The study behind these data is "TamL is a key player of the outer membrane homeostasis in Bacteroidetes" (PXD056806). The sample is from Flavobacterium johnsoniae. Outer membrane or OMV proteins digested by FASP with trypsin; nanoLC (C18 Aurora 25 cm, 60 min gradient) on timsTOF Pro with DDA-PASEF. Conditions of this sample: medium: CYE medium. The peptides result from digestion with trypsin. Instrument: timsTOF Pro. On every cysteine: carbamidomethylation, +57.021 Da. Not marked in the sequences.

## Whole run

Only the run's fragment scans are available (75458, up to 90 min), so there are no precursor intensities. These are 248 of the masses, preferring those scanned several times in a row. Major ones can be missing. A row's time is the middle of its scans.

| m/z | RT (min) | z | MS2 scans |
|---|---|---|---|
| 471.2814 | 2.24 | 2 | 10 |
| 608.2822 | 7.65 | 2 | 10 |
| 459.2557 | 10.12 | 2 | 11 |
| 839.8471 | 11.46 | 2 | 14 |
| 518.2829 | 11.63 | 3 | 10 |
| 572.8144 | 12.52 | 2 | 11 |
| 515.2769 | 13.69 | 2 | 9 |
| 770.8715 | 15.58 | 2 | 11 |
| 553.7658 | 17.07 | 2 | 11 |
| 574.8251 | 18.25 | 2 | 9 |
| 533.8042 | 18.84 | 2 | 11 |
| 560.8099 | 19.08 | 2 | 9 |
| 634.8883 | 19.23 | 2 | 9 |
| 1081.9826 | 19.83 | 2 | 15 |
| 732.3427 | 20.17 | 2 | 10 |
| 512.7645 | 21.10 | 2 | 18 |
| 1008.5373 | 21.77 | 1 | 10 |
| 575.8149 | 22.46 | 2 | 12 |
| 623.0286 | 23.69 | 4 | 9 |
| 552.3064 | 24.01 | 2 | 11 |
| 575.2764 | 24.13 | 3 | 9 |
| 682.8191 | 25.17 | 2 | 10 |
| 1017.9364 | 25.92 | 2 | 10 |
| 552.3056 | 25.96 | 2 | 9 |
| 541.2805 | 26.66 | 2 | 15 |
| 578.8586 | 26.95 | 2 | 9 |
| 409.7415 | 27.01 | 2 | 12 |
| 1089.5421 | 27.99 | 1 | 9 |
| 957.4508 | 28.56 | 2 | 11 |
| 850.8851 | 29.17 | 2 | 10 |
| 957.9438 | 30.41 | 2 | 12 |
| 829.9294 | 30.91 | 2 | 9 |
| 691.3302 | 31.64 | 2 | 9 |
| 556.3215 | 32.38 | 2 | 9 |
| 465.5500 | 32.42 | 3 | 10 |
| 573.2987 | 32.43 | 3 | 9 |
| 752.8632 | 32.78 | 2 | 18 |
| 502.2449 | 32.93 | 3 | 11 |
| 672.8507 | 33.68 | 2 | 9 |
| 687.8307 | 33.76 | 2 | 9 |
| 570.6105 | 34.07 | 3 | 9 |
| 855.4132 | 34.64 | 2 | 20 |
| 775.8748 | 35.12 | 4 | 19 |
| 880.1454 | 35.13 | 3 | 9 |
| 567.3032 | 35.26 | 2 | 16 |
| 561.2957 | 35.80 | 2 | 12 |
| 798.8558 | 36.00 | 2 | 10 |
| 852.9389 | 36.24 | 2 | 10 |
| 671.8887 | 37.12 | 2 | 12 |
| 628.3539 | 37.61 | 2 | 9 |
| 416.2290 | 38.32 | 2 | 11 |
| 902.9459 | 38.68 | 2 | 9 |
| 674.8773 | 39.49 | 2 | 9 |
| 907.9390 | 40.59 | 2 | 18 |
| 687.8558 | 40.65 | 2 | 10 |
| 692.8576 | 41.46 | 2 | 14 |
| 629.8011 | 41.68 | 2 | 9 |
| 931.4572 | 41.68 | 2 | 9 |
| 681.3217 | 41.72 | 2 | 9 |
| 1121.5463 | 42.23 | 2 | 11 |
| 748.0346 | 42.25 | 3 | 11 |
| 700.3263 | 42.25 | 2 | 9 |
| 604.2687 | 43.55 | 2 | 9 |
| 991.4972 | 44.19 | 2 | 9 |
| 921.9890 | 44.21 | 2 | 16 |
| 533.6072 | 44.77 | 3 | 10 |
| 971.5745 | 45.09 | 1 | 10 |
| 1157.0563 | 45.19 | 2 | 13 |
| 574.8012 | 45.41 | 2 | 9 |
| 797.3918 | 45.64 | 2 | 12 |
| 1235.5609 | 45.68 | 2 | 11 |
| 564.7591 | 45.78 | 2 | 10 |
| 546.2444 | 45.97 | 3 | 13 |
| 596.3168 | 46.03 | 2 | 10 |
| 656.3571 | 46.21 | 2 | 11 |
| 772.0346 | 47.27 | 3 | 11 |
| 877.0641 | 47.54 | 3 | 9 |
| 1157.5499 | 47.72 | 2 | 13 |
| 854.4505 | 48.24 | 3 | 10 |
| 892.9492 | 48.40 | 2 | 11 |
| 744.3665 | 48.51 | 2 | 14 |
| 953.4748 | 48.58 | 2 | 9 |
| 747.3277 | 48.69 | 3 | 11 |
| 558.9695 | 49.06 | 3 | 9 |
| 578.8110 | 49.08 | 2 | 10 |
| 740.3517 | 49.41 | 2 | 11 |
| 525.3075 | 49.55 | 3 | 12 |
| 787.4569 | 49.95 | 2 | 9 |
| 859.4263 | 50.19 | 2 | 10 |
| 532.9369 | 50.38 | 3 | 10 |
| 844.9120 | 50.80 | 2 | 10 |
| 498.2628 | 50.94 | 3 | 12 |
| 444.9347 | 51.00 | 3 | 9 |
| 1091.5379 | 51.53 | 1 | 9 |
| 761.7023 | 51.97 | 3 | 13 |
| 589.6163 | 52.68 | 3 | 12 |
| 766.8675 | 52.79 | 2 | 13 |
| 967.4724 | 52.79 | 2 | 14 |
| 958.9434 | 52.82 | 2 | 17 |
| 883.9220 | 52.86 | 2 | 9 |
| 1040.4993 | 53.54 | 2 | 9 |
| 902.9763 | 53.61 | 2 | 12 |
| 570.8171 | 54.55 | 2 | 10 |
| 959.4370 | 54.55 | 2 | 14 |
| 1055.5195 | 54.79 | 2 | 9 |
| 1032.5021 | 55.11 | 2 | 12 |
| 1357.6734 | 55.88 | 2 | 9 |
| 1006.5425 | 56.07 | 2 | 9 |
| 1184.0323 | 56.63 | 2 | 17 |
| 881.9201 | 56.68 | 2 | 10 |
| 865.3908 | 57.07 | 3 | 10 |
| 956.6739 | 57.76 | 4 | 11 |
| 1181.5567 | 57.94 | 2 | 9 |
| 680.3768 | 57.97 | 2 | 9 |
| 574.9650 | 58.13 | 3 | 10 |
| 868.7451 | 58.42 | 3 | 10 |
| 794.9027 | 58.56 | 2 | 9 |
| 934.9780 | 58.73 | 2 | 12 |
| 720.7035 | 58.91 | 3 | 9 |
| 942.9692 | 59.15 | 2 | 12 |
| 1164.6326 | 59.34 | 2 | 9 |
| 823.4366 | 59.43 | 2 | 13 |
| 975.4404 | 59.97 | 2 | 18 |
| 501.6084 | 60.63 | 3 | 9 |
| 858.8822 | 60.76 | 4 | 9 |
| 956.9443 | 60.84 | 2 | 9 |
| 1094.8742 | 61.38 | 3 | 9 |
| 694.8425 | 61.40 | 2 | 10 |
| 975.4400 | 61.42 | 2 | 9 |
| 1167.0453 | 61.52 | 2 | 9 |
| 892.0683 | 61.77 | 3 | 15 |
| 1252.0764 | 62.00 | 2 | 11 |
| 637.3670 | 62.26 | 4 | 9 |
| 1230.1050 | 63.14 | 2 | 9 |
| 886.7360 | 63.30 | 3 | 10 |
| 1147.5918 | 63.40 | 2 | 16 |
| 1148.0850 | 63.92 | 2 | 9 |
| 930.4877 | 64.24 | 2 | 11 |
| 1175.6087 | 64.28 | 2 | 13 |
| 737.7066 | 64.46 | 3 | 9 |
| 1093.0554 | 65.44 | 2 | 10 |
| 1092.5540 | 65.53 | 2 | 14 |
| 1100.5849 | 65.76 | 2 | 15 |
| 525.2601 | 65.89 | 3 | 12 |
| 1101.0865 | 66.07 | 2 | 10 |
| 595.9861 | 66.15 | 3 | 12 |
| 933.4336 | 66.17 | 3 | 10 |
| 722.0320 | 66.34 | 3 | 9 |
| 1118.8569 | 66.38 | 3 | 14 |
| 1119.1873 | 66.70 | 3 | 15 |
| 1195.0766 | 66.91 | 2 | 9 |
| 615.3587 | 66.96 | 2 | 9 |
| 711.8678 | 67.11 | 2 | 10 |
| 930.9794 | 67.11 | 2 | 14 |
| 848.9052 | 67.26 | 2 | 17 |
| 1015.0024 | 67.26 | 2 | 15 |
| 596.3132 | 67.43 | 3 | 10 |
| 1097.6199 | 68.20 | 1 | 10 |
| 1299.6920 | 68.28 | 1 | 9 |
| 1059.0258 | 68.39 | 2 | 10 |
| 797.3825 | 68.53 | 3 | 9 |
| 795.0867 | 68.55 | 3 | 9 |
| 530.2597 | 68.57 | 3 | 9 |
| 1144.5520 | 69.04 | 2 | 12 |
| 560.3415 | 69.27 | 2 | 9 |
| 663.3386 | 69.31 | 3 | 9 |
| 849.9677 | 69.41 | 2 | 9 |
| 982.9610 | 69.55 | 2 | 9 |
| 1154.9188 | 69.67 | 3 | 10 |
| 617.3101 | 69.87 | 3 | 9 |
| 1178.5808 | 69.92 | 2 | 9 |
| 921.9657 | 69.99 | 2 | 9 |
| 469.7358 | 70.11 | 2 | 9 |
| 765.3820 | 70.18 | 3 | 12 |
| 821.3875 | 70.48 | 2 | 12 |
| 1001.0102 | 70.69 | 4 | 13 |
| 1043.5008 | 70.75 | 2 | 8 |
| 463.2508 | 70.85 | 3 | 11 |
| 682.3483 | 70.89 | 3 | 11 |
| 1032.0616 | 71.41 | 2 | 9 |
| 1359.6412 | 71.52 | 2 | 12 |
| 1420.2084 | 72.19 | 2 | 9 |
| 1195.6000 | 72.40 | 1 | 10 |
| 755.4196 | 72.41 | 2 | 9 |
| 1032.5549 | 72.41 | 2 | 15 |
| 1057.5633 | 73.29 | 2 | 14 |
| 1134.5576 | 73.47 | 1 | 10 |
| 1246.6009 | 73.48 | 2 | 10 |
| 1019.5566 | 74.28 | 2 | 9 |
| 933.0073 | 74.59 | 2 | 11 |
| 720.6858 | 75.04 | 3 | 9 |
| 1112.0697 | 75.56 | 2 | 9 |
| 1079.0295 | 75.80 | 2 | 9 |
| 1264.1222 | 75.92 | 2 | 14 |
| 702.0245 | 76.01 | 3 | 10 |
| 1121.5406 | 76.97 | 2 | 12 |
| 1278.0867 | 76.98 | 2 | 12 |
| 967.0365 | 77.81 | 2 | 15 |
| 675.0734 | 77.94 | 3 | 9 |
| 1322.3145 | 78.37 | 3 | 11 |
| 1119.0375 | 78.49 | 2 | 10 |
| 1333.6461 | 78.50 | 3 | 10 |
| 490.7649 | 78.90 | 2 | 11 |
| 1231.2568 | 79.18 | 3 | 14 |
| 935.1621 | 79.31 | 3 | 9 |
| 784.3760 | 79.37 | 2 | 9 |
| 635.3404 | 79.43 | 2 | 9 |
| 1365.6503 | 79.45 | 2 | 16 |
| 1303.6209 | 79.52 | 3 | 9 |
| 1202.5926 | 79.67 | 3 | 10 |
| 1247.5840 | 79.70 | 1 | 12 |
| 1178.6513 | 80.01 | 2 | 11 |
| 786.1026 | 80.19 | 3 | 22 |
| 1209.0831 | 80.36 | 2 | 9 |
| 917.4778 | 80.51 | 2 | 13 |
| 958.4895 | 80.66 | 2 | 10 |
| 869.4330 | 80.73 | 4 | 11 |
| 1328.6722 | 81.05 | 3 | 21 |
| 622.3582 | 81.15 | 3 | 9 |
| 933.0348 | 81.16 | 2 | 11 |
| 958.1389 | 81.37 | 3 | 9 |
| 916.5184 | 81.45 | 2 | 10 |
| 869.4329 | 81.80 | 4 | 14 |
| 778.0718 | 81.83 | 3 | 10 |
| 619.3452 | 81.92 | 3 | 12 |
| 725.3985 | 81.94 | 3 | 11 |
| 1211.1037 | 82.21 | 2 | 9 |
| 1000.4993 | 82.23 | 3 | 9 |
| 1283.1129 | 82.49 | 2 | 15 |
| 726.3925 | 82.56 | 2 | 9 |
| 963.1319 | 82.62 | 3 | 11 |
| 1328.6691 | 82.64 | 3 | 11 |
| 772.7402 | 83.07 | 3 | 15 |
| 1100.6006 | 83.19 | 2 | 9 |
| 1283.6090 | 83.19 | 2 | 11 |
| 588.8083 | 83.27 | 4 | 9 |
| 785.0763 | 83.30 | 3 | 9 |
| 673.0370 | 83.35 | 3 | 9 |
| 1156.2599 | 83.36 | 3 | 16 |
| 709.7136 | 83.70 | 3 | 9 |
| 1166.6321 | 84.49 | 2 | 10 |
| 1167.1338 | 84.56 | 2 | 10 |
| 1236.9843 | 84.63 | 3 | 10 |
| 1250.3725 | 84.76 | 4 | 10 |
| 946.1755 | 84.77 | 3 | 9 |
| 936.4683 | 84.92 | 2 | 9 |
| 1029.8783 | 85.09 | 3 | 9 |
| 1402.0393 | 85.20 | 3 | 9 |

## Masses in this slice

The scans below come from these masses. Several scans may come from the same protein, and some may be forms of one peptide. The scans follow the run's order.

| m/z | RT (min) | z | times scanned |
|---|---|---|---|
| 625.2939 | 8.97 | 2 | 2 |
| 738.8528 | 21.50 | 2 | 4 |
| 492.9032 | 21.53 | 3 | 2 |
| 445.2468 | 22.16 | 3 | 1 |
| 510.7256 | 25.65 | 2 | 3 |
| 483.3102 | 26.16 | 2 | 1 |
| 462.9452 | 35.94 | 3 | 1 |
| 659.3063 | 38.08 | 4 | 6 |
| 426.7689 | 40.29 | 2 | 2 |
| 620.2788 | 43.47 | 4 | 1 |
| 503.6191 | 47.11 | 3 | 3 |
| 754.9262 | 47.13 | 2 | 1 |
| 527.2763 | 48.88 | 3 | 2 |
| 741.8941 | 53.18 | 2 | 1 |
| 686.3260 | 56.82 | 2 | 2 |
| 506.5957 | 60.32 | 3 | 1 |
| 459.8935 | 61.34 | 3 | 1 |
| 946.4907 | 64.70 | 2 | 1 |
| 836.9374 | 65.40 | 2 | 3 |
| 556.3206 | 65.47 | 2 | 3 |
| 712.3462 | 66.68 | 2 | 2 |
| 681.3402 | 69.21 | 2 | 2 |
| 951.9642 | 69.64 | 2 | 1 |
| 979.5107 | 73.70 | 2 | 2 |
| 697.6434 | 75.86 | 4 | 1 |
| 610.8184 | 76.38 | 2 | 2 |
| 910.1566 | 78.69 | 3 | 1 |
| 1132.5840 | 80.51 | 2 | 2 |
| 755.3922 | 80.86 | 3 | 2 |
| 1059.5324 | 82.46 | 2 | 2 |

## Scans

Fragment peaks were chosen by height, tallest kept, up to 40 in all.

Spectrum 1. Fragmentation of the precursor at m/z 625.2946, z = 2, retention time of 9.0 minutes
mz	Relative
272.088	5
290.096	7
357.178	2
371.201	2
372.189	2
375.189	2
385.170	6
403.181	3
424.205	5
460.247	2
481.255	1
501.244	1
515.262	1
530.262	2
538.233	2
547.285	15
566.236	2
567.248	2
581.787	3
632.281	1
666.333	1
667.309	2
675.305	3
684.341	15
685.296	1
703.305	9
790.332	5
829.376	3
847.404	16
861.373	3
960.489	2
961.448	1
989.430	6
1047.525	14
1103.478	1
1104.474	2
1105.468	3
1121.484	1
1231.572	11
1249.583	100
Hits:
  SDSLYHSAQNK (99%)
Protein: Coproporphyrinogen-III oxidase (Fjoh_2542, A5FGU6)
What each peak is:
| m/z | ion |
|---|---|
| 1249.583 | p |
| 847.404 | y7 |
| 684.341 | y6 |
| 547.285 | y5 |
| 1047.525 | y9 |
| 703.305 | b6 |
| 290.096 | b3 |
| 385.170 | b4-H2O |
| 989.430 | b9 |
| 790.332 | b7 |
| 424.205 | y7++ |
| 272.088 | b3-H2O |
| 861.373 | b8 |
| 675.305 | a6 |
| 581.787 | y10++ |
| 403.181 | b4 |
| 667.309 | y6-NH3 |
| 460.247 | y4 |
| 960.489 | y8 |
| 375.189 | a4 |
| 372.189 | y3-NH3 |
| 1104.474 | b10 isotope |
| 530.262 | y5-NH3 |
| 371.201 | y3-H2O |
| 566.236 | b5 |
| 515.262 | y9-H2O++ |
| 1103.478 | b10 |
| 685.296 | b6-H2O |
| 666.333 | y6-H2O |
| 501.244 | internal SLYH |

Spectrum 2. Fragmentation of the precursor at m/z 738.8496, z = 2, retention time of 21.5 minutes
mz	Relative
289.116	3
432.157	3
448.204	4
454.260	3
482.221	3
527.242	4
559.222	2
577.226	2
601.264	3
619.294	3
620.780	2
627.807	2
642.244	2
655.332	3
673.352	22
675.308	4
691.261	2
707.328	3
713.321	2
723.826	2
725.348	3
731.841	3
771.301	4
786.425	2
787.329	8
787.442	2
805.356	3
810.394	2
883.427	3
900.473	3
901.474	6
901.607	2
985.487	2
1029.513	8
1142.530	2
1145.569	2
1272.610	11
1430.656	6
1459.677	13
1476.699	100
Hits:
  GFNEENLPKDGEK (90%)
Protein: Coproporphyrinogen-III oxidase (Fjoh_2542, A5FGU6)
What each peak is:
| m/z | ion |
|---|---|
| 1476.699 | p |
| 673.352 | y6 |
| 1272.610 | y11 |
| 1029.513 | b9 |
| 787.329 | b7-NH3 |
| 527.242 | internal PKDGE |
| 448.204 | y4 |
| 900.473 | y8 |
| 655.332 | y6-H2O |
| 577.226 | b5 |
| 559.222 | b5-H2O |
| 691.261 | b6 |
| 786.425 | y7 |
| 627.807 | y11-H2O++ |

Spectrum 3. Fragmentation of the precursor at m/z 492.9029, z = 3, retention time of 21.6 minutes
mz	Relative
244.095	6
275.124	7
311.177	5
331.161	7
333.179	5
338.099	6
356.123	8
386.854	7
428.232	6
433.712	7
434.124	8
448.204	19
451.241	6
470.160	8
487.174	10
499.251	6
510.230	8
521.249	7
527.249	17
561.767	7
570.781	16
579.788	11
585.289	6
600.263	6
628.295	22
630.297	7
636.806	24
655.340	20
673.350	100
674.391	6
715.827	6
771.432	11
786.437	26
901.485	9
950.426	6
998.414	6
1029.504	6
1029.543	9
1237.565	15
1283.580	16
The same neutral mass as scan 2, in a different charge state and at about the same time. The peaks in common include scan 2's b9, y4, y6 and y7.
Hits:
  GFNEENLPKDGEK (99%)
Protein: Coproporphyrinogen-III oxidase (Fjoh_2542, A5FGU6)
What each peak is:
| m/z | ion |
|---|---|
| 673.350 | y6 |
| 786.437 | y7 |
| 636.806 | y11++ |
| 628.295 | y11-NH3++ |
| 655.340 | y6-H2O |
| 448.204 | y4 |
| 527.249 | internal PKDGE |
| 570.781 | y10-H2O++ |
| 579.788 | y10++ |
| 1029.504 | b9 |
| 244.095 | internal NE |
| 333.179 | y3 |

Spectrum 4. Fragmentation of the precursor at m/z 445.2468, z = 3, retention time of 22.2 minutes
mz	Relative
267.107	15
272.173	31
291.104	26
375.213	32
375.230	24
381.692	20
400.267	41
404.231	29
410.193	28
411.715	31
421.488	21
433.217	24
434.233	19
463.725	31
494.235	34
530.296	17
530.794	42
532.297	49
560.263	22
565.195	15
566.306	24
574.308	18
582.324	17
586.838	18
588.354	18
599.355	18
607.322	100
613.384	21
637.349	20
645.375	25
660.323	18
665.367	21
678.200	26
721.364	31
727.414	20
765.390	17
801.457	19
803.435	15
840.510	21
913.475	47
Hits:
  HELNLNNVKPR (99%)
Protein: Candidate beta-xylosidase Glycoside hydrolase family 3 (Fjoh_3874, A5FD30)
What each peak is:
| m/z | ion |
|---|---|
| 607.322 | b5 |
| 400.267 | y3 |
| 494.235 | b4 |
| 272.173 | y2 |
| 721.364 | b6 |
| 840.510 | y7 |
| 613.384 | y5 |
| 727.414 | y6 |
| 267.107 | b2 |

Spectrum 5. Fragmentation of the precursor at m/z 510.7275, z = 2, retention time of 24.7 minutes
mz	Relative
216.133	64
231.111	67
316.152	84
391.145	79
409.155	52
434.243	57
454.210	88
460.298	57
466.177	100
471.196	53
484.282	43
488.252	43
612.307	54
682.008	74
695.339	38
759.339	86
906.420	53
Hits:
  NFM[Oxidation]GYSASK (99%)
Protein: Coproporphyrinogen-III oxidase (Fjoh_2542, A5FGU6)
What each peak is:
| m/z | ion |
|---|---|
| 466.177 | b4 |
| 759.339 | y7 |
| 391.145 | b3-H2O |
| 216.133 | y2-H2O |
| 612.307 | y6 |
| 906.420 | y8 |
| 409.155 | b3 |
| 695.339 | y7-CH4SO |

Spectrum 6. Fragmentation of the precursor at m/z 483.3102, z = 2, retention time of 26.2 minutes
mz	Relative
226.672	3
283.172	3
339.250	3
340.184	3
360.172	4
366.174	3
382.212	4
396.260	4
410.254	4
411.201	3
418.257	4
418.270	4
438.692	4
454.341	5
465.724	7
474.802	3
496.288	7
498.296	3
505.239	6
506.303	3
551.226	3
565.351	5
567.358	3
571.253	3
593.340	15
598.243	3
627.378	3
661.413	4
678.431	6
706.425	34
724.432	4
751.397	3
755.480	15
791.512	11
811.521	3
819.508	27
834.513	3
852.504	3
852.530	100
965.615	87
Hits:
  LPERPLIK (99%)
Protein: Coproporphyrinogen-III oxidase (Fjoh_2542, A5FGU6)
What each peak is:
| m/z | ion |
|---|---|
| 852.530 | y7 |
| 965.615 | p |
| 706.425 | b6 |
| 819.508 | b7 |
| 755.480 | y6 |
| 593.340 | b5 |
| 791.512 | a7 |
| 496.288 | b4 |
| 678.431 | a6 |
| 418.257 | y7-NH3++ |
| 410.254 | b7++ |
| 340.184 | b3 |
| 474.802 | p-NH3++ |
| 834.513 | y7-H2O |

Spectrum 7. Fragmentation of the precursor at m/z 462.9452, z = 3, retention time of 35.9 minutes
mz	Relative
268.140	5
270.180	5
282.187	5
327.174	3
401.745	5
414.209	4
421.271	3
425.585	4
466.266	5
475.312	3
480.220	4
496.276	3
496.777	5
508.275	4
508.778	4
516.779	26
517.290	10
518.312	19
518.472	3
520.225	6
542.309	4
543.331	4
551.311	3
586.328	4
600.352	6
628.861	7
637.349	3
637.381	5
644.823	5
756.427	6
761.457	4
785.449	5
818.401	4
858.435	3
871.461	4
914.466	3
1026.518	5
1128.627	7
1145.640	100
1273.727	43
Hits:
  IKITEAGRPFVR (99%)
Protein: Coproporphyrinogen-III oxidase (Fjoh_2542, A5FGU6)
What each peak is:
| m/z | ion |
|---|---|
| 1145.640 | y10 |
| 1273.727 | y11 |
| 516.779 | y9++ |
| 518.312 | y4 |
| 628.861 | y11-NH3++ |
| 1128.627 | y10-NH3 |
| 637.381 | y11++ |
| 785.449 | y7-NH3 |
| 401.745 | y7++ |
| 466.266 | y8++ |
| 508.778 | y9-NH3++ isotope |
| 414.209 | internal EAGR |
| 508.275 | y9-NH3++ |
| 914.466 | y8-NH3 |

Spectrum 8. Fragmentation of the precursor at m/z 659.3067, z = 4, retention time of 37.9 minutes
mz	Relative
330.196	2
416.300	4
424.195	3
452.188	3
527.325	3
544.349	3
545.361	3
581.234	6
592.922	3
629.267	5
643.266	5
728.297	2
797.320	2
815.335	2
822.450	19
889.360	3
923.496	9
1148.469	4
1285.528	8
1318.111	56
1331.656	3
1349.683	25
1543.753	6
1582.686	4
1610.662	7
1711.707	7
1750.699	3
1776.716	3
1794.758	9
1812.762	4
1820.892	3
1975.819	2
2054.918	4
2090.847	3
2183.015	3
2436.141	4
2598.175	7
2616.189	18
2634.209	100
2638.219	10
Hits:
  AENHEFSFEGHPNNTTYDQLKR (99%)
Protein: Coproporphyrinogen-III oxidase (Fjoh_2542, A5FGU6)
What each peak is:
| m/z | ion |
|---|---|
| 2634.209 | p |
| 1349.683 | y11 |
| 822.450 | y6 |
| 1794.758 | b16-H2O |
| 923.496 | y7 |
| 1285.528 | b11 |
| 1711.707 | b15 |
| 1610.662 | b14 |
| 581.234 | b5 |
| 1543.753 | y13 |
| 643.266 | b11++ |
| 1812.762 | b16 |
| 416.300 | y3 |
| 1148.469 | b10 |
| 2090.847 | b18 |
| 544.349 | y4 |
| 452.188 | b4 |
| 424.195 | a4 |
| 2183.015 | y18 |
| 1331.656 | y11-H2O |
| 527.325 | y4-NH3 |
| 1975.819 | b17 |
| 815.335 | b7 |
| 330.196 | y5++ |
| 728.297 | b6 |
| 797.320 | b7-H2O |

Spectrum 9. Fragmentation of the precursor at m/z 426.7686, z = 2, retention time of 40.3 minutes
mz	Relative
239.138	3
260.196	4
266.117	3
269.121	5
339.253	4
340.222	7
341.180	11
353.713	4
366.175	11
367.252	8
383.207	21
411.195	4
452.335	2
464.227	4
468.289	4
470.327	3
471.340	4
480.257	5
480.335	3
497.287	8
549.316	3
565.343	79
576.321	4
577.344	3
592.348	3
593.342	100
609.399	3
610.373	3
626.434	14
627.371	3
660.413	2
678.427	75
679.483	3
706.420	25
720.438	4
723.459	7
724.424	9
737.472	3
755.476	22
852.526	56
Compared with scan 6, the neutral mass is about 113.08 Da lighter. Recurring here: scan 6's y6. Moved by the same mass, divided by the ion's charge: that scan's b4 to 383.207 (b3 here), b5 to 480.257 (b4 here), b6 to 593.342 (b5 here), b7 to 706.420 (b6 here), b7++ to 353.713 (b6++ here).
Hits:
  PERPLIK (99%)
Protein: Coproporphyrinogen-III oxidase (Fjoh_2542, A5FGU6)
What each peak is:
| m/z | ion |
|---|---|
| 593.342 | b5 |
| 565.343 | a5 |
| 678.427 | a6 |
| 852.526 | p |
| 706.420 | b6 |
| 755.476 | y6 |
| 383.207 | b3 |
| 626.434 | y5 |
| 366.175 | b3-NH3 |
| 480.257 | b4 |
| 576.321 | b5-NH3 |
| 353.713 | b6++ |
| 260.196 | y2 |
| 737.472 | y6-H2O |
| 470.327 | y4 |
| 609.399 | y5-NH3 |

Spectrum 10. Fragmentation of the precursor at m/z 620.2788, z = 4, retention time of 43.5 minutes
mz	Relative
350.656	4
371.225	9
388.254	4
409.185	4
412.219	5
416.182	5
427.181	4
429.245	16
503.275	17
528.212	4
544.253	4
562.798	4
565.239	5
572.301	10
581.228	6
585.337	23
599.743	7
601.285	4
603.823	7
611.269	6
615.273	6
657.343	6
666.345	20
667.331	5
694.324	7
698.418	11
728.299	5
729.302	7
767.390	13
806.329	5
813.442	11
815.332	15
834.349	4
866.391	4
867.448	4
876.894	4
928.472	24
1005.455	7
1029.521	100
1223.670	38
Relative to scan 8, this peptide measures about 156.11 Da lighter. Shared peaks include scan 8's b5, b6 and b7. Moved by the same mass: that scan's y6 to 666.345 (y5 here), y7 to 767.390 (y6 here).
Hits:
  AENHEFSFEGHPNNTTYDQLK (90%)
Protein: Coproporphyrinogen-III oxidase (Fjoh_2542, A5FGU6)
What each peak is:
| m/z | ion |
|---|---|
| 666.345 | y5 |
| 503.275 | y4 |
| 815.332 | b7 |
| 767.390 | y6 |
| 371.225 | y3-NH3 |
| 1005.455 | y17-NH3++ |
| 694.324 | y12++ |
| 581.228 | b5 |
| 728.299 | b6 |
| 388.254 | y3 |
Likely co-fragmented peptide: VLTNDLGVNPAK, 2+, precursor 620.85. Ions: y4 429.245, y6 585.337, y7 698.418, y8 813.442

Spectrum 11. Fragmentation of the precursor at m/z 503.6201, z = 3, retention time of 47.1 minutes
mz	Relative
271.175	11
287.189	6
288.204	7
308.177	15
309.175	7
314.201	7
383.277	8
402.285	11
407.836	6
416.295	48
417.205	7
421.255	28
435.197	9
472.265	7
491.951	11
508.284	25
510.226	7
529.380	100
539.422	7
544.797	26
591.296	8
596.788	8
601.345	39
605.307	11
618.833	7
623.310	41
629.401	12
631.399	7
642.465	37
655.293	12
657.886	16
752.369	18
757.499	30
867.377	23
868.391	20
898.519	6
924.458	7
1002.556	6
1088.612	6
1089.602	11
Hits:
  GHILSDEDLIIRK (99%)
Protein: Coproporphyrinogen-III oxidase (Fjoh_2542, A5FGU6)
What each peak is:
| m/z | ion |
|---|---|
| 529.380 | y4 |
| 416.295 | y3 |
| 623.310 | b6 |
| 601.345 | y10++ |
| 642.465 | y5 |
| 757.499 | y6 |
| 421.255 | b4 |
| 544.797 | y9++ |
| 508.284 | b5 |
| 867.377 | b8 |
| 752.369 | b7 |
| 657.886 | y11++ |
| 308.177 | b3 |
| 605.307 | b6-H2O |
| 383.277 | internal IIR |
| 1088.612 | y9 |

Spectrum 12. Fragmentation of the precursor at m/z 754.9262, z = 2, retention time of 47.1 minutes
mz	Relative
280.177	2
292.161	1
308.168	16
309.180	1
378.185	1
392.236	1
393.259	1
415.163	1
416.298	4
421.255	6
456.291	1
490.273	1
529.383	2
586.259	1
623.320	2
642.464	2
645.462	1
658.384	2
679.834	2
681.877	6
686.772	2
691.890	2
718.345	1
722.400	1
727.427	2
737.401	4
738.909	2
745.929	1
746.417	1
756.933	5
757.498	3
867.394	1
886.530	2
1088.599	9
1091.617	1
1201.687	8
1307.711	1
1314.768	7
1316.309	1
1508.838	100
Same neutral mass as scan 11, at another charge and at about the same time. Recurring here: that scan's b4, b6, b8, y3, y4, y5, y6 and y9.
Hits:
  GHILSDEDLIIRK (99%)
Protein: Coproporphyrinogen-III oxidase (Fjoh_2542, A5FGU6)
What each peak is:
| m/z | ion |
|---|---|
| 308.168 | b3 |
| 1088.599 | y9 |
| 1201.687 | y10 |
| 1314.768 | y11 |
| 681.877 | b12++ |
| 421.255 | b4 |
| 416.298 | y3 |
| 757.498 | y6 |
| 642.464 | y5 |
| 886.530 | y7 |
| 280.177 | a3 |
| 529.383 | y4 |
| 623.320 | b6 |
| 745.929 | p-H2O++ |
| 746.417 | p-NH3++ |
| 490.273 | b5-H2O |
| 867.394 | b8 |

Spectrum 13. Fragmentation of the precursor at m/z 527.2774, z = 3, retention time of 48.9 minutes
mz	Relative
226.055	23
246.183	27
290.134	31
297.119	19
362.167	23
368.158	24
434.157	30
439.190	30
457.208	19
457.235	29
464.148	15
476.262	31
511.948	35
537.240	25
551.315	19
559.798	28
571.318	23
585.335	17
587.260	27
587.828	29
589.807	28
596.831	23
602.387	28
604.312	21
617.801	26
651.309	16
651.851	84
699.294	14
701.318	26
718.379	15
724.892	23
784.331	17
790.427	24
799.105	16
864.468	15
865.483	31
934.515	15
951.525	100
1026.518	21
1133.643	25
Hits:
  MQQGAISFDKVEVK (90%)
Protein: Ribonuclease R (rnr, A0A1M5HMR3)
What each peak is:
| m/z | ion |
|---|---|
| 951.525 | y8 |
| 651.851 | y12-H2O++ |
| 476.262 | y8++ |
| 587.828 | y11-H2O++ |
| 602.387 | y5 |
| 559.798 | y10-NH3++ |
| 246.183 | y2 |
| 596.831 | y11++ |
| 724.892 | y13++ |
| 864.468 | y7 |

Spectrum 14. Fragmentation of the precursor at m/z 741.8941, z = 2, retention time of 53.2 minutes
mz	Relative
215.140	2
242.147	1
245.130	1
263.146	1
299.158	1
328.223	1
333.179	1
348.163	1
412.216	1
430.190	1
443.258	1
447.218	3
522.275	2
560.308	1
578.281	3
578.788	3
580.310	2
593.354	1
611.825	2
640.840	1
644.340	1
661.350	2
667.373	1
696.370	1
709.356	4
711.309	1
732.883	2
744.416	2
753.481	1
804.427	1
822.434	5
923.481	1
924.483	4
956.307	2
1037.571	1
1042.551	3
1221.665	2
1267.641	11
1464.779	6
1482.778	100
Hits:
  TILDHELTLNADK (99%)
Protein: Aldose 1-epimerase (SAMN05444388_101827, A0A1M5HE80)
What each peak is:
| m/z | ion |
|---|---|
| 1482.778 | p |
| 822.434 | b7 |
| 709.356 | b6 |
| 447.218 | y4 |
| 578.788 | y10++ isotope |
| 578.281 | y10++ |
| 1221.665 | b11 |
| 732.883 | p-H2O++ |
| 215.140 | b2 |
| 661.350 | y6 |
| 580.310 | b5 |
| 443.258 | b4 |
| 804.427 | b7-H2O |
| 333.179 | y3 |
| 560.308 | y5 |
| 923.481 | b8 |
| 430.190 | y4-NH3 |
| 328.223 | b3 |

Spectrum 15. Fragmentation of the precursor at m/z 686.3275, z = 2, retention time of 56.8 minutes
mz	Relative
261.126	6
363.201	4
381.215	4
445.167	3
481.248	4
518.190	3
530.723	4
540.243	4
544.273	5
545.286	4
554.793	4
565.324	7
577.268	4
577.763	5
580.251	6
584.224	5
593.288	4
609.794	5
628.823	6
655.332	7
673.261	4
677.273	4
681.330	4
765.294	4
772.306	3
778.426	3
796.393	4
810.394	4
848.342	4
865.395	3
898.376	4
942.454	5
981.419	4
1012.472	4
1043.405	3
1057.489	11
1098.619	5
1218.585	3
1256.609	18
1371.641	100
Hits:
  DAKDFDDALSFK (99%)
Protein: Ribonuclease R (rnr, A0A1M5HMR3)
What each peak is:
| m/z | ion |
|---|---|
| 1371.641 | p |
| 1256.609 | y11 |
| 1057.489 | y9 |
| 565.324 | y5 |
| 628.823 | y11++ |
| 942.454 | y8 |
| 381.215 | y3 |
| 530.723 | b10-H2O++ |
| 577.268 | b5 |
| 593.288 | y10++ |
| 363.201 | y3-H2O |

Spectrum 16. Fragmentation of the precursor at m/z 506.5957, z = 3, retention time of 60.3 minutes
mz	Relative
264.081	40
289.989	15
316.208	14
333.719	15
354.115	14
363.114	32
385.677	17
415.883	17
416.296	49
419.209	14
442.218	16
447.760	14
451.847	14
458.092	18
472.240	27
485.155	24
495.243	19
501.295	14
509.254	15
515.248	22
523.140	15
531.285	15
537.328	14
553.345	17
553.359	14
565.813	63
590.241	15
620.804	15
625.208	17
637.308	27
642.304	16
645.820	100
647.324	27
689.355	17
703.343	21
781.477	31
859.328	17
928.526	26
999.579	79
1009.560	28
Hits:
  NICMAFDLHLKR (99%)
Protein: Coproporphyrinogen-III oxidase (Fjoh_2542, A5FGU6)
What each peak is:
| m/z | ion |
|---|---|
| 645.820 | y10++ |
| 999.579 | y8 |
| 565.813 | y9++ |
| 416.296 | y3 |
| 363.114 | internal CMA |
| 781.477 | y6 |
| 637.308 | y10-NH3++ |
| 928.526 | y7 |
| 333.719 | y5++ |
| 590.241 | b5 |
| 553.359 | y4 |

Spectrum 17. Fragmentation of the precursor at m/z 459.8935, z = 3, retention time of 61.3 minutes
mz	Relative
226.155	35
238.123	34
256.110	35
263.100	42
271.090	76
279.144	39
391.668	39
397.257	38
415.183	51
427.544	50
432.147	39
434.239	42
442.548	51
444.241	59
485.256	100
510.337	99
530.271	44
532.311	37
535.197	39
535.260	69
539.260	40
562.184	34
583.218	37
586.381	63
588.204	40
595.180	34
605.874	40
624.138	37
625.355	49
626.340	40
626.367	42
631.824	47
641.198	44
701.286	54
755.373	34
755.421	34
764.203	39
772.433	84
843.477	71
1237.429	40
Hits:
  NICM[Oxidation]AFDLHLK (99%)
Protein: Coproporphyrinogen-III oxidase (Fjoh_2542, A5FGU6)
What each peak is:
| m/z | ion |
|---|---|
| 510.337 | y4 |
| 772.433 | y6 |
| 843.477 | y7 |
| 625.355 | y5 |
| 535.197 | b4 |
| 397.257 | y3 |
| 755.421 | y6-NH3 |

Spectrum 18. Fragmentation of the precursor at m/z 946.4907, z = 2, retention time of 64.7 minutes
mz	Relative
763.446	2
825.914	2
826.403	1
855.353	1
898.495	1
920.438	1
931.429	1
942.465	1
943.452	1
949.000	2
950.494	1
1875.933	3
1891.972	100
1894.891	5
Hits:
  LKNQNGMEVDIITFGGR (60%)
Protein: Aldose 1-epimerase (SAMN05444388_101827, A0A1M5HE80), if the peptide is right
What each peak is:
| m/z | ion |
|---|---|
| 1891.972 | p |
| 825.914 | y15++ |
| 763.446 | y7 |

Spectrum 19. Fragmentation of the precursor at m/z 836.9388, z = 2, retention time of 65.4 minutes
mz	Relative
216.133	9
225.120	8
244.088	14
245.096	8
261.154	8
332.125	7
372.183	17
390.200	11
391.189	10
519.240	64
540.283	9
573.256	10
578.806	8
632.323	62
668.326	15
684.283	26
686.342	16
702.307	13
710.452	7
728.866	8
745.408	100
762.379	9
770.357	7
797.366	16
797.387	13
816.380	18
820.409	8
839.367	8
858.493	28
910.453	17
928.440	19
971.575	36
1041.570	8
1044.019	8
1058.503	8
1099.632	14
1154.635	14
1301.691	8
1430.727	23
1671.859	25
Hits:
  EIESDQLILIEENK (99%)
Protein: Coproporphyrinogen-III oxidase (Fjoh_2542, A5FGU6)
What each peak is:
| m/z | ion |
|---|---|
| 745.408 | y6 |
| 519.240 | y4 |
| 632.323 | y5 |
| 971.575 | y8 |
| 858.493 | y7 |
| 684.283 | b6-H2O |
| 1430.727 | y12 |
| 910.453 | b8-H2O |
| 797.366 | b7-H2O |
| 1154.635 | b10 |
| 1099.632 | y9 |
| 390.200 | y3 |
| 225.120 | b2-H2O |
| 261.154 | y2 |
| 1301.691 | y11 |

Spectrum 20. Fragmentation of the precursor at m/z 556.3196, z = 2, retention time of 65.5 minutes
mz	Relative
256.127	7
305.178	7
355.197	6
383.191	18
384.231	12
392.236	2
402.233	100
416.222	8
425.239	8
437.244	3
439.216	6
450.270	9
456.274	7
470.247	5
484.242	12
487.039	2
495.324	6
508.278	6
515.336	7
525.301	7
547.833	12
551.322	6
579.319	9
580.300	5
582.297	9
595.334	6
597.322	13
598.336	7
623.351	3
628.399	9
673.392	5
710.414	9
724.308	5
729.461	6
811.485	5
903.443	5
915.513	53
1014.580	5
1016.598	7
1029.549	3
Hits:
  PVDATLIPTGK (99%)
Protein: Aldose 1-epimerase (SAMN05444388_101827, A0A1M5HE80)
What each peak is:
| m/z | ion |
|---|---|
| 402.233 | y4 |
| 915.513 | y9 |
| 383.191 | b4 |
| 597.322 | b6 |
| 484.242 | b5 |
| 628.399 | y6 |
| 579.319 | b6-H2O |
| 710.414 | b7 |
| 305.178 | y3 |
| 256.127 | internal PTG |
| 355.197 | a4 |
| 1014.580 | y10 |
| 392.236 | y8-NH3++ |

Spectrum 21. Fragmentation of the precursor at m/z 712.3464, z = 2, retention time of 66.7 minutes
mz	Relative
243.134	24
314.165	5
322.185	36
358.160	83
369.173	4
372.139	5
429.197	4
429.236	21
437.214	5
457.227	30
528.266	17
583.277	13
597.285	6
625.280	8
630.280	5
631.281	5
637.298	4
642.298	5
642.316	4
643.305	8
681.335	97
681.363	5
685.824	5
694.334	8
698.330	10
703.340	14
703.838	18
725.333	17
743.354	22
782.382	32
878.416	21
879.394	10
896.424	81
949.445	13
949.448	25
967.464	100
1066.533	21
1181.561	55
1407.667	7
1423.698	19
Hits:
  LEDVANTPFDFR (99%)
Protein: Aldose 1-epimerase (SAMN05444388_101827, A0A1M5HE80)
What each peak is:
| m/z | ion |
|---|---|
| 967.464 | y8 |
| 681.335 | y5 |
| 358.160 | b3 |
| 896.424 | y7 |
| 1181.561 | y10 |
| 322.185 | y2 |
| 782.382 | y6 |
| 457.227 | b4 |
| 949.448 | y8-H2O |
| 243.134 | b2 |
| 743.354 | b7 |
| 1066.533 | y9 |
| 429.236 | a4 |
| 878.416 | y7-H2O |
| 703.838 | p-NH3++ |
| 528.266 | b5 |
| 703.340 | p-H2O++ |
| 879.394 | y7-NH3 |
| 625.280 | b6-NH3 |
| 437.214 | y3 |
| 642.316 | b6 |

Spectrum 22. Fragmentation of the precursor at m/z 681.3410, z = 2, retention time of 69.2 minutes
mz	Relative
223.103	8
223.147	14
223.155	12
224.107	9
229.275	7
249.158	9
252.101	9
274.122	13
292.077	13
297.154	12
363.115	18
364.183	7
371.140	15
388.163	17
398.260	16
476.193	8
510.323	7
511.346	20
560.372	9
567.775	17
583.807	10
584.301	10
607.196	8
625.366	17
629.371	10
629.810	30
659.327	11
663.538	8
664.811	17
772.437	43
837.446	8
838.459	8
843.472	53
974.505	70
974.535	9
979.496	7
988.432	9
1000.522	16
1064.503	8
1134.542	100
Against scan 17, this peptide measures about 15.99 Da lighter. Recurring here: that scan's y5, y6 and y7.
Hits:
  NICMAFDLHLK (99%)
Protein: Coproporphyrinogen-III oxidase (Fjoh_2542, A5FGU6)
What each peak is:
| m/z | ion |
|---|---|
| 1134.542 | y9 |
| 974.505 | y8 |
| 843.472 | y7 |
| 772.437 | y6 |
| 363.115 | internal CMA |
| 388.163 | b3 |
| 567.775 | y9++ |
| 625.366 | y5 |
| 371.140 | b3-NH3 |
| 274.122 | internal IC |
| 292.077 | internal CM |

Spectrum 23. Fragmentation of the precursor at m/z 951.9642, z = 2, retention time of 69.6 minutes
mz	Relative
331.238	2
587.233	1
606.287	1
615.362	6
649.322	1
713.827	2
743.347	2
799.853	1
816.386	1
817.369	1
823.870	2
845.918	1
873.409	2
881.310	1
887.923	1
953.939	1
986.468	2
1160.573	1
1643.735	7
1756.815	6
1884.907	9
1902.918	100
Hits:
  LSANGYHEIGMDHFALK (90%)
Protein: Coproporphyrinogen-III oxidase (Fjoh_2542, A5FGU6)
What each peak is:
| m/z | ion |
|---|---|
| 1902.918 | p |
| 1643.735 | b15 |
| 615.362 | y5 |
| 1756.815 | b16 |
| 331.238 | y3 |
| 743.347 | b7 |
| 649.322 | y11++ |
| 1160.573 | y10 |
| 606.287 | b6 |
| 816.386 | y14++ |

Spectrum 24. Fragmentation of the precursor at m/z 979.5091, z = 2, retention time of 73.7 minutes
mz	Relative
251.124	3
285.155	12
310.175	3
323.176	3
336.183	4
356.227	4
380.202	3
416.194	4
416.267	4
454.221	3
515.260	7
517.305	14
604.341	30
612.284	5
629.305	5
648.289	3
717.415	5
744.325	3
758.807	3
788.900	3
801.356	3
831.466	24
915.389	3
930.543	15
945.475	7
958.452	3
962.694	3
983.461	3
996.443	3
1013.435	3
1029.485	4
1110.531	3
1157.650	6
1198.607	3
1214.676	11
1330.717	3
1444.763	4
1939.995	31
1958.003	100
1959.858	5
Hits:
  GLNVMNDGGGIVNISTGLAR (98%)
Protein: Short-chain dehydrogenase/reductase SDR (Fjoh_4280, A5FBX9)
What each peak is:
| m/z | ion |
|---|---|
| 1958.003 | p |
| 604.341 | y6 |
| 831.466 | y8 |
| 930.543 | y9 |
| 517.305 | y5 |
| 285.155 | b3 |
| 1214.676 | y13 |
| 515.260 | b5 |
| 1157.650 | y12 |
| 612.284 | b6-NH3 |
| 717.415 | y7 |
| 629.305 | b6 |
| 416.267 | y4 |
| 915.389 | b10 |
| 801.356 | b8 |
| 1110.531 | b12-NH3 |
| 744.325 | b7 |

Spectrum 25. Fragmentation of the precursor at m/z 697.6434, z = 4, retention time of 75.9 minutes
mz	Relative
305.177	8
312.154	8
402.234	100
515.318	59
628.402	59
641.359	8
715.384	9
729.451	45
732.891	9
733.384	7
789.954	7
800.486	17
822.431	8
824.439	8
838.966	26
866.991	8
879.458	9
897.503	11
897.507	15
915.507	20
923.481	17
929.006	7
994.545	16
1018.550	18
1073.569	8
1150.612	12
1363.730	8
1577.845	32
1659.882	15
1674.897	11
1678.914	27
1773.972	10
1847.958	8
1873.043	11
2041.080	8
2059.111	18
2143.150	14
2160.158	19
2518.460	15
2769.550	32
Against scan 20, the neutral mass is about 1675.92 Da heavier. Recurring here: that scan's y3, y4, y6 and y9. Moved by the same mass: scan 20's b4 to 2059.111 (b19 here), b5 to 2160.158 (b20 here).
Hits:
  TILDHELTLNADKIVPVDATLIPTGK (99%)
Protein: Aldose 1-epimerase (SAMN05444388_101827, A0A1M5HE80)
What each peak is:
| m/z | ion |
|---|---|
| 402.234 | y4 |
| 515.318 | y5 |
| 628.402 | y6 |
| 729.451 | y7 |
| 1577.845 | b14 |
| 838.966 | b15++ |
| 915.507 | y9 |
| 2160.158 | b20 |
| 1018.550 | b9-H2O |
| 2059.111 | b19 |
| 923.481 | b8 |
| 800.486 | y8 |
| 994.545 | b18++ |
| 1659.882 | b15-NH3 |
| 2143.150 | b20-NH3 |
| 1150.612 | b10 |
| 897.503 | y9-H2O |
| 1873.043 | b17 |
| 1773.972 | b16 |
| 732.891 | b13++ |
| 305.177 | y3 |
| 822.431 | b7 |
| 2041.080 | b19-H2O |
| 312.154 | internal PVD |

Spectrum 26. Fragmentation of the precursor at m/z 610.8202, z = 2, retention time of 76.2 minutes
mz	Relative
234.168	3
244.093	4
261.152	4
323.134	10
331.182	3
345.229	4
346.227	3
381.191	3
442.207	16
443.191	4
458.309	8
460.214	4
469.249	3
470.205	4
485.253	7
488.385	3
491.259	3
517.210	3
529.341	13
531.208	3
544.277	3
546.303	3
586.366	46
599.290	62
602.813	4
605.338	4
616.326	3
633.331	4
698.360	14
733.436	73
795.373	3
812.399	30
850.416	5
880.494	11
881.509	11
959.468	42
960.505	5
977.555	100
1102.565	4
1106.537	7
Hits:
  ENPFFGALIGR (90%)
Protein: Aldose 1-epimerase (SAMN05444388_101827, A0A1M5HE80)
What each peak is:
| m/z | ion |
|---|---|
| 977.555 | y9 |
| 733.436 | y7 |
| 586.366 | y6 |
| 529.341 | y5 |
| 880.494 | y8 |
| 323.134 | b3-H2O |
| 458.309 | y4 |
| 345.229 | y3 |
| 470.205 | b4-H2O |
| 244.093 | b2 |
| 546.303 | y10++ |
Likely co-fragmented peptide: LFFNVGGFYR, 2+, precursor 610.32. Ions: y3 485.253, y5 599.290, y6 698.360, y7 812.399, y8 959.468, y9 1106.537

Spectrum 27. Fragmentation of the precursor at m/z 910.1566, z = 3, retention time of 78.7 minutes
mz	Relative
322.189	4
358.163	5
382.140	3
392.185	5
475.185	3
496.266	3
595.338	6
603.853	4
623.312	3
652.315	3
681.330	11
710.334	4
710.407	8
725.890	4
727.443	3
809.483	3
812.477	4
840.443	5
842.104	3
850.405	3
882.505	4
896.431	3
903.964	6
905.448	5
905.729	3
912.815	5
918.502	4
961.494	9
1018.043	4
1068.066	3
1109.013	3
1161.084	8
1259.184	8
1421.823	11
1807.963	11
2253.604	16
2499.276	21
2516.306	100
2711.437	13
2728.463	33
Compared with scan 21, the neutral mass is about 1304.77 Da heavier. Recurring here: that scan's y2, y5 and y7.
Hits:
  IVPVDATLIPTGKLEDVANTPFDFR (90%)
Protein: Aldose 1-epimerase (SAMN05444388_101827, A0A1M5HE80)
What each peak is:
| m/z | ion |
|---|---|
| 2516.306 | y23 |
| 2728.463 | p |
| 2499.276 | y23-NH3 |
| 681.330 | y5 |
| 903.964 | y16++ |
| 595.338 | b6 |
| 358.163 | internal LED |
| 322.189 | y2 |
| 809.483 | b8 |
| 896.431 | y7 |

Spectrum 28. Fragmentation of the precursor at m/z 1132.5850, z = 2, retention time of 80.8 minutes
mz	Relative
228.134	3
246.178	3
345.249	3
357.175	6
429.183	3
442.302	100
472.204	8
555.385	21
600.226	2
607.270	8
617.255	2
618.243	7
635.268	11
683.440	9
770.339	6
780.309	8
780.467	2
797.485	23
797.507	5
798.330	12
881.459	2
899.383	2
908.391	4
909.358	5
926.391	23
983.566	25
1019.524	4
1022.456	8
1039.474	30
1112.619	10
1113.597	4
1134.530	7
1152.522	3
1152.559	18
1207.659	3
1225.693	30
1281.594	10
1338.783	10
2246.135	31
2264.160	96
Hits:
  NLEDYYQILEWNQLPVVK (99%)
Protein: Coproporphyrinogen-III oxidase (Fjoh_2542, A5FGU6)
What each peak is:
| m/z | ion |
|---|---|
| 442.302 | y4 |
| 2264.160 | p |
| 1039.474 | b8 |
| 1225.693 | y10 |
| 983.566 | y8 |
| 797.485 | y7 |
| 926.391 | b7 |
| 555.385 | y5 |
| 1152.559 | b9 |
| 798.330 | b6 |
| 635.268 | b5 |
| 1281.594 | b10 |
| 1338.783 | y11 |
| 1112.619 | y9 |
| 683.440 | y6 |
| 607.270 | a5 |
| 472.204 | b4 |
| 780.309 | b6-H2O |
| 1022.456 | b8-NH3 |
| 618.243 | b5-NH3 |
| 1134.530 | b9-H2O |
| 357.175 | b3 |
| 770.339 | a6 |
| 909.358 | b7-NH3 |
| 908.391 | b7-H2O |
| 345.249 | y3 |
| 228.134 | b2 |
| 246.178 | y2 |
| 780.467 | y7-NH3 |
| 617.255 | b5-H2O |

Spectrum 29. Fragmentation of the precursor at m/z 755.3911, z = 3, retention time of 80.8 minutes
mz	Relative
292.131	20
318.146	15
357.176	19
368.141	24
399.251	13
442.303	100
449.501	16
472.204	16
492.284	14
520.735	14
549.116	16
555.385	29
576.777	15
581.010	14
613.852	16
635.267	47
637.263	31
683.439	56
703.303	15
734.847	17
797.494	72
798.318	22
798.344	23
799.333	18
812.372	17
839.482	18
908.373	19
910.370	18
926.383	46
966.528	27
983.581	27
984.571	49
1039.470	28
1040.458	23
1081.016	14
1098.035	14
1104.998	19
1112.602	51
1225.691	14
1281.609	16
The same neutral mass as scan 28, in a different charge state and at about the same time. Recurring here: scan 28's b10, y4, y5, y6, y7, y8, y9 and y10.
Hits:
  NLEDYYQILEWNQLPVVK (99%)
Protein: Coproporphyrinogen-III oxidase (Fjoh_2542, A5FGU6)
What each peak is:
| m/z | ion |
|---|---|
| 442.303 | y4 |
| 797.494 | y7 |
| 683.439 | y6 |
| 1112.602 | y9 |
| 635.267 | b5 |
| 926.383 | b7 |
| 555.385 | y5 |
| 1039.470 | b8 |
| 983.581 | y8 |
| 966.528 | y8-NH3 |
| 798.318 | b6 |
| 292.131 | internal YQ |
| 357.176 | b3 |
| 908.373 | b7-H2O |
| 472.204 | b4 |
| 1281.609 | b10 |
| 1225.691 | y10 |
| 492.284 | y8++ |
| 399.251 | y7++ |

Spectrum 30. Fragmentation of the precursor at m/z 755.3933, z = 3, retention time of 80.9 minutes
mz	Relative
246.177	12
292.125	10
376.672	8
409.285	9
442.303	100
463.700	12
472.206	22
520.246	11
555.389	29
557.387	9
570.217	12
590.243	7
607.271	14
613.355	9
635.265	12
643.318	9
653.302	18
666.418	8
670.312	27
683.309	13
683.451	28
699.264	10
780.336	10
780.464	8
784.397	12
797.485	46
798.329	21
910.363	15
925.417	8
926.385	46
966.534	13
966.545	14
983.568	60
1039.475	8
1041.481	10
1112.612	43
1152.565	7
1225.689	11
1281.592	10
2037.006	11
The same neutral mass as scan 28, in a different charge state and at about the same time. The peaks in common include scan 28's y2, y4, y5, y6, y7, y8, y9 and y10.
Hits:
  NLEDYYQILEWNQLPVVK (99%)
Protein: Coproporphyrinogen-III oxidase (Fjoh_2542, A5FGU6)
What each peak is:
| m/z | ion |
|---|---|
| 442.303 | y4 |
| 983.568 | y8 |
| 926.385 | b7 |
| 797.485 | y7 |
| 1112.612 | y9 |
| 555.389 | y5 |
| 683.451 | y6 |
| 472.206 | b4 |
| 798.329 | b6 |
| 607.271 | a5 |
| 966.545 | y8-NH3 |
| 635.265 | b5 |
| 570.217 | internal DYYQ |
| 246.177 | y2 |
| 2037.006 | y16 |
| 1225.689 | y10 |
| 1281.592 | b10 |
| 613.355 | y10++ |
| 666.418 | y6-NH3 |
| 1039.475 | b8 |
| 780.464 | y7-NH3 |
| 1152.565 | b9 |

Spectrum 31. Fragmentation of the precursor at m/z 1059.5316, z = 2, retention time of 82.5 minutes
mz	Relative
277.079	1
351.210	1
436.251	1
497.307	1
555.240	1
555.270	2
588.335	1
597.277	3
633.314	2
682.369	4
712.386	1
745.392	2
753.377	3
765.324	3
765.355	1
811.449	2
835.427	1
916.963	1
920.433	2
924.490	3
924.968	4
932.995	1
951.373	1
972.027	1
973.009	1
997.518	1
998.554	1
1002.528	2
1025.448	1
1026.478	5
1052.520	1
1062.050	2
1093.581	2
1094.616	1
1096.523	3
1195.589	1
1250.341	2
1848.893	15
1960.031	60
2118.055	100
Hits:
  VGLPDDIGGVVAFLCTEEAR (90%)
Protein: Short-chain dehydrogenase/reductase SDR (Fjoh_4280, A5FBX9)
What each peak is:
| m/z | ion |
|---|---|
| 2118.055 | p |
| 1848.893 | y17 |
| 924.968 | y17++ |
| 765.324 | y6 |
| 597.277 | b6 |
| 1096.523 | y9 |
| 1093.581 | b12 |
| 1195.589 | y10 |

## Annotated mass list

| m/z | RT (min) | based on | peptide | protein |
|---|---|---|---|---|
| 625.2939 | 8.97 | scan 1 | SDSLYHSAQNK | Coproporphyrinogen-III oxidase (A5FGU6) |
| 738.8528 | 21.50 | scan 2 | GFNEENLPKDGEK | Coproporphyrinogen-III oxidase (A5FGU6) |
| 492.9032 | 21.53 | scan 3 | GFNEENLPKDGEK | Coproporphyrinogen-III oxidase (A5FGU6) |
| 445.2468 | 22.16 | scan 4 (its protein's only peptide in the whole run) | HELNLNNVKPR | Candidate beta-xylosidase Glycoside hydrolase family 3 (A5FD30) (rests on one peptide) |
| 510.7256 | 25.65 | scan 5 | NFM[Oxidation]GYSASK | Coproporphyrinogen-III oxidase (A5FGU6) |
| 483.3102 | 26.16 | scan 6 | LPERPLIK | Coproporphyrinogen-III oxidase (A5FGU6) |
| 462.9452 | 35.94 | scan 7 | IKITEAGRPFVR | Coproporphyrinogen-III oxidase (A5FGU6) |
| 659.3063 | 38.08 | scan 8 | AENHEFSFEGHPNNTTYDQLKR | Coproporphyrinogen-III oxidase (A5FGU6) |
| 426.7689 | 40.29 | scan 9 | PERPLIK | Coproporphyrinogen-III oxidase (A5FGU6) |
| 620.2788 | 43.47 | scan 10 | AENHEFSFEGHPNNTTYDQLK | Coproporphyrinogen-III oxidase (A5FGU6) |
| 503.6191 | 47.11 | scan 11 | GHILSDEDLIIRK | Coproporphyrinogen-III oxidase (A5FGU6) |
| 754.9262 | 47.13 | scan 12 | GHILSDEDLIIRK | Coproporphyrinogen-III oxidase (A5FGU6) |
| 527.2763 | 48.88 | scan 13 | MQQGAISFDKVEVK | rnr |
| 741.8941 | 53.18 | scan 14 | TILDHELTLNADK | Aldose 1-epimerase (A0A1M5HE80) |
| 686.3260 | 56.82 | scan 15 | DAKDFDDALSFK | rnr |
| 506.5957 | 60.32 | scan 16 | NICMAFDLHLKR | Coproporphyrinogen-III oxidase (A5FGU6) |
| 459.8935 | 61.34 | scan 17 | NICM[Oxidation]AFDLHLK | Coproporphyrinogen-III oxidase (A5FGU6) |
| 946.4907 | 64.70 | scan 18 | LKNQNGMEVDIITFGGR (uncertain) | Aldose 1-epimerase (A0A1M5HE80), if the peptide is right |
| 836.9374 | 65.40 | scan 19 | EIESDQLILIEENK | Coproporphyrinogen-III oxidase (A5FGU6) |
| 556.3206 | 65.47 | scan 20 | PVDATLIPTGK | Aldose 1-epimerase (A0A1M5HE80) |
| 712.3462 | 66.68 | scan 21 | LEDVANTPFDFR | Aldose 1-epimerase (A0A1M5HE80) |
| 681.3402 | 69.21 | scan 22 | NICMAFDLHLK | Coproporphyrinogen-III oxidase (A5FGU6) |
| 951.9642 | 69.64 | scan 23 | LSANGYHEIGMDHFALK | Coproporphyrinogen-III oxidase (A5FGU6) |
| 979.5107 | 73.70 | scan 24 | GLNVMNDGGGIVNISTGLAR | Short-chain dehydrogenase/reductase SDR (A5FBX9) |
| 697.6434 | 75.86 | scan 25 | TILDHELTLNADKIVPVDATLIPTGK | Aldose 1-epimerase (A0A1M5HE80) |
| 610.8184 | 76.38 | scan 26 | ENPFFGALIGR | Aldose 1-epimerase (A0A1M5HE80) |
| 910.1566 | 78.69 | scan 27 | IVPVDATLIPTGKLEDVANTPFDFR | Aldose 1-epimerase (A0A1M5HE80) |
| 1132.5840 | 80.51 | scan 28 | NLEDYYQILEWNQLPVVK | Coproporphyrinogen-III oxidase (A5FGU6) |
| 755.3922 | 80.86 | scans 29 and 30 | NLEDYYQILEWNQLPVVK | Coproporphyrinogen-III oxidase (A5FGU6) |
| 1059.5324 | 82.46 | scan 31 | VGLPDDIGGVVAFLCTEEAR | Short-chain dehydrogenase/reductase SDR (A5FBX9) |

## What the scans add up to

- Scans 1, 2, 3, 5, 6, 7, 8, 9, 10, 11, 12, 16, 17, 19, 22, 23, 28, 29 and 30: 14 peptides of Coproporphyrinogen-III oxidase (Fjoh_2542, A5FGU6). These scans cover residues 99-106, 137-158, 255-267, 278-305, 310-318, 343-373 and 405-442 of its 454 residues.
- Scans 13 and 15: 2 peptides of Ribonuclease R (rnr, A0A1M5HMR3). These scans cover residues 272-283 and 430-443 of its 726 residues.
- Scans 14, 20, 21, 25, 26 and 27: 6 peptides of Aldose 1-epimerase (SAMN05444388_101827, A0A1M5HE80). These scans cover residues 106-116 and 231-268 of its 392 residues. Scan 18 may belong here too.
- Scans 24 and 31: 2 peptides of Short-chain dehydrogenase/reductase SDR (Fjoh_4280, A5FBX9). These scans cover residues 131-150 and 220-239 of its 254 residues.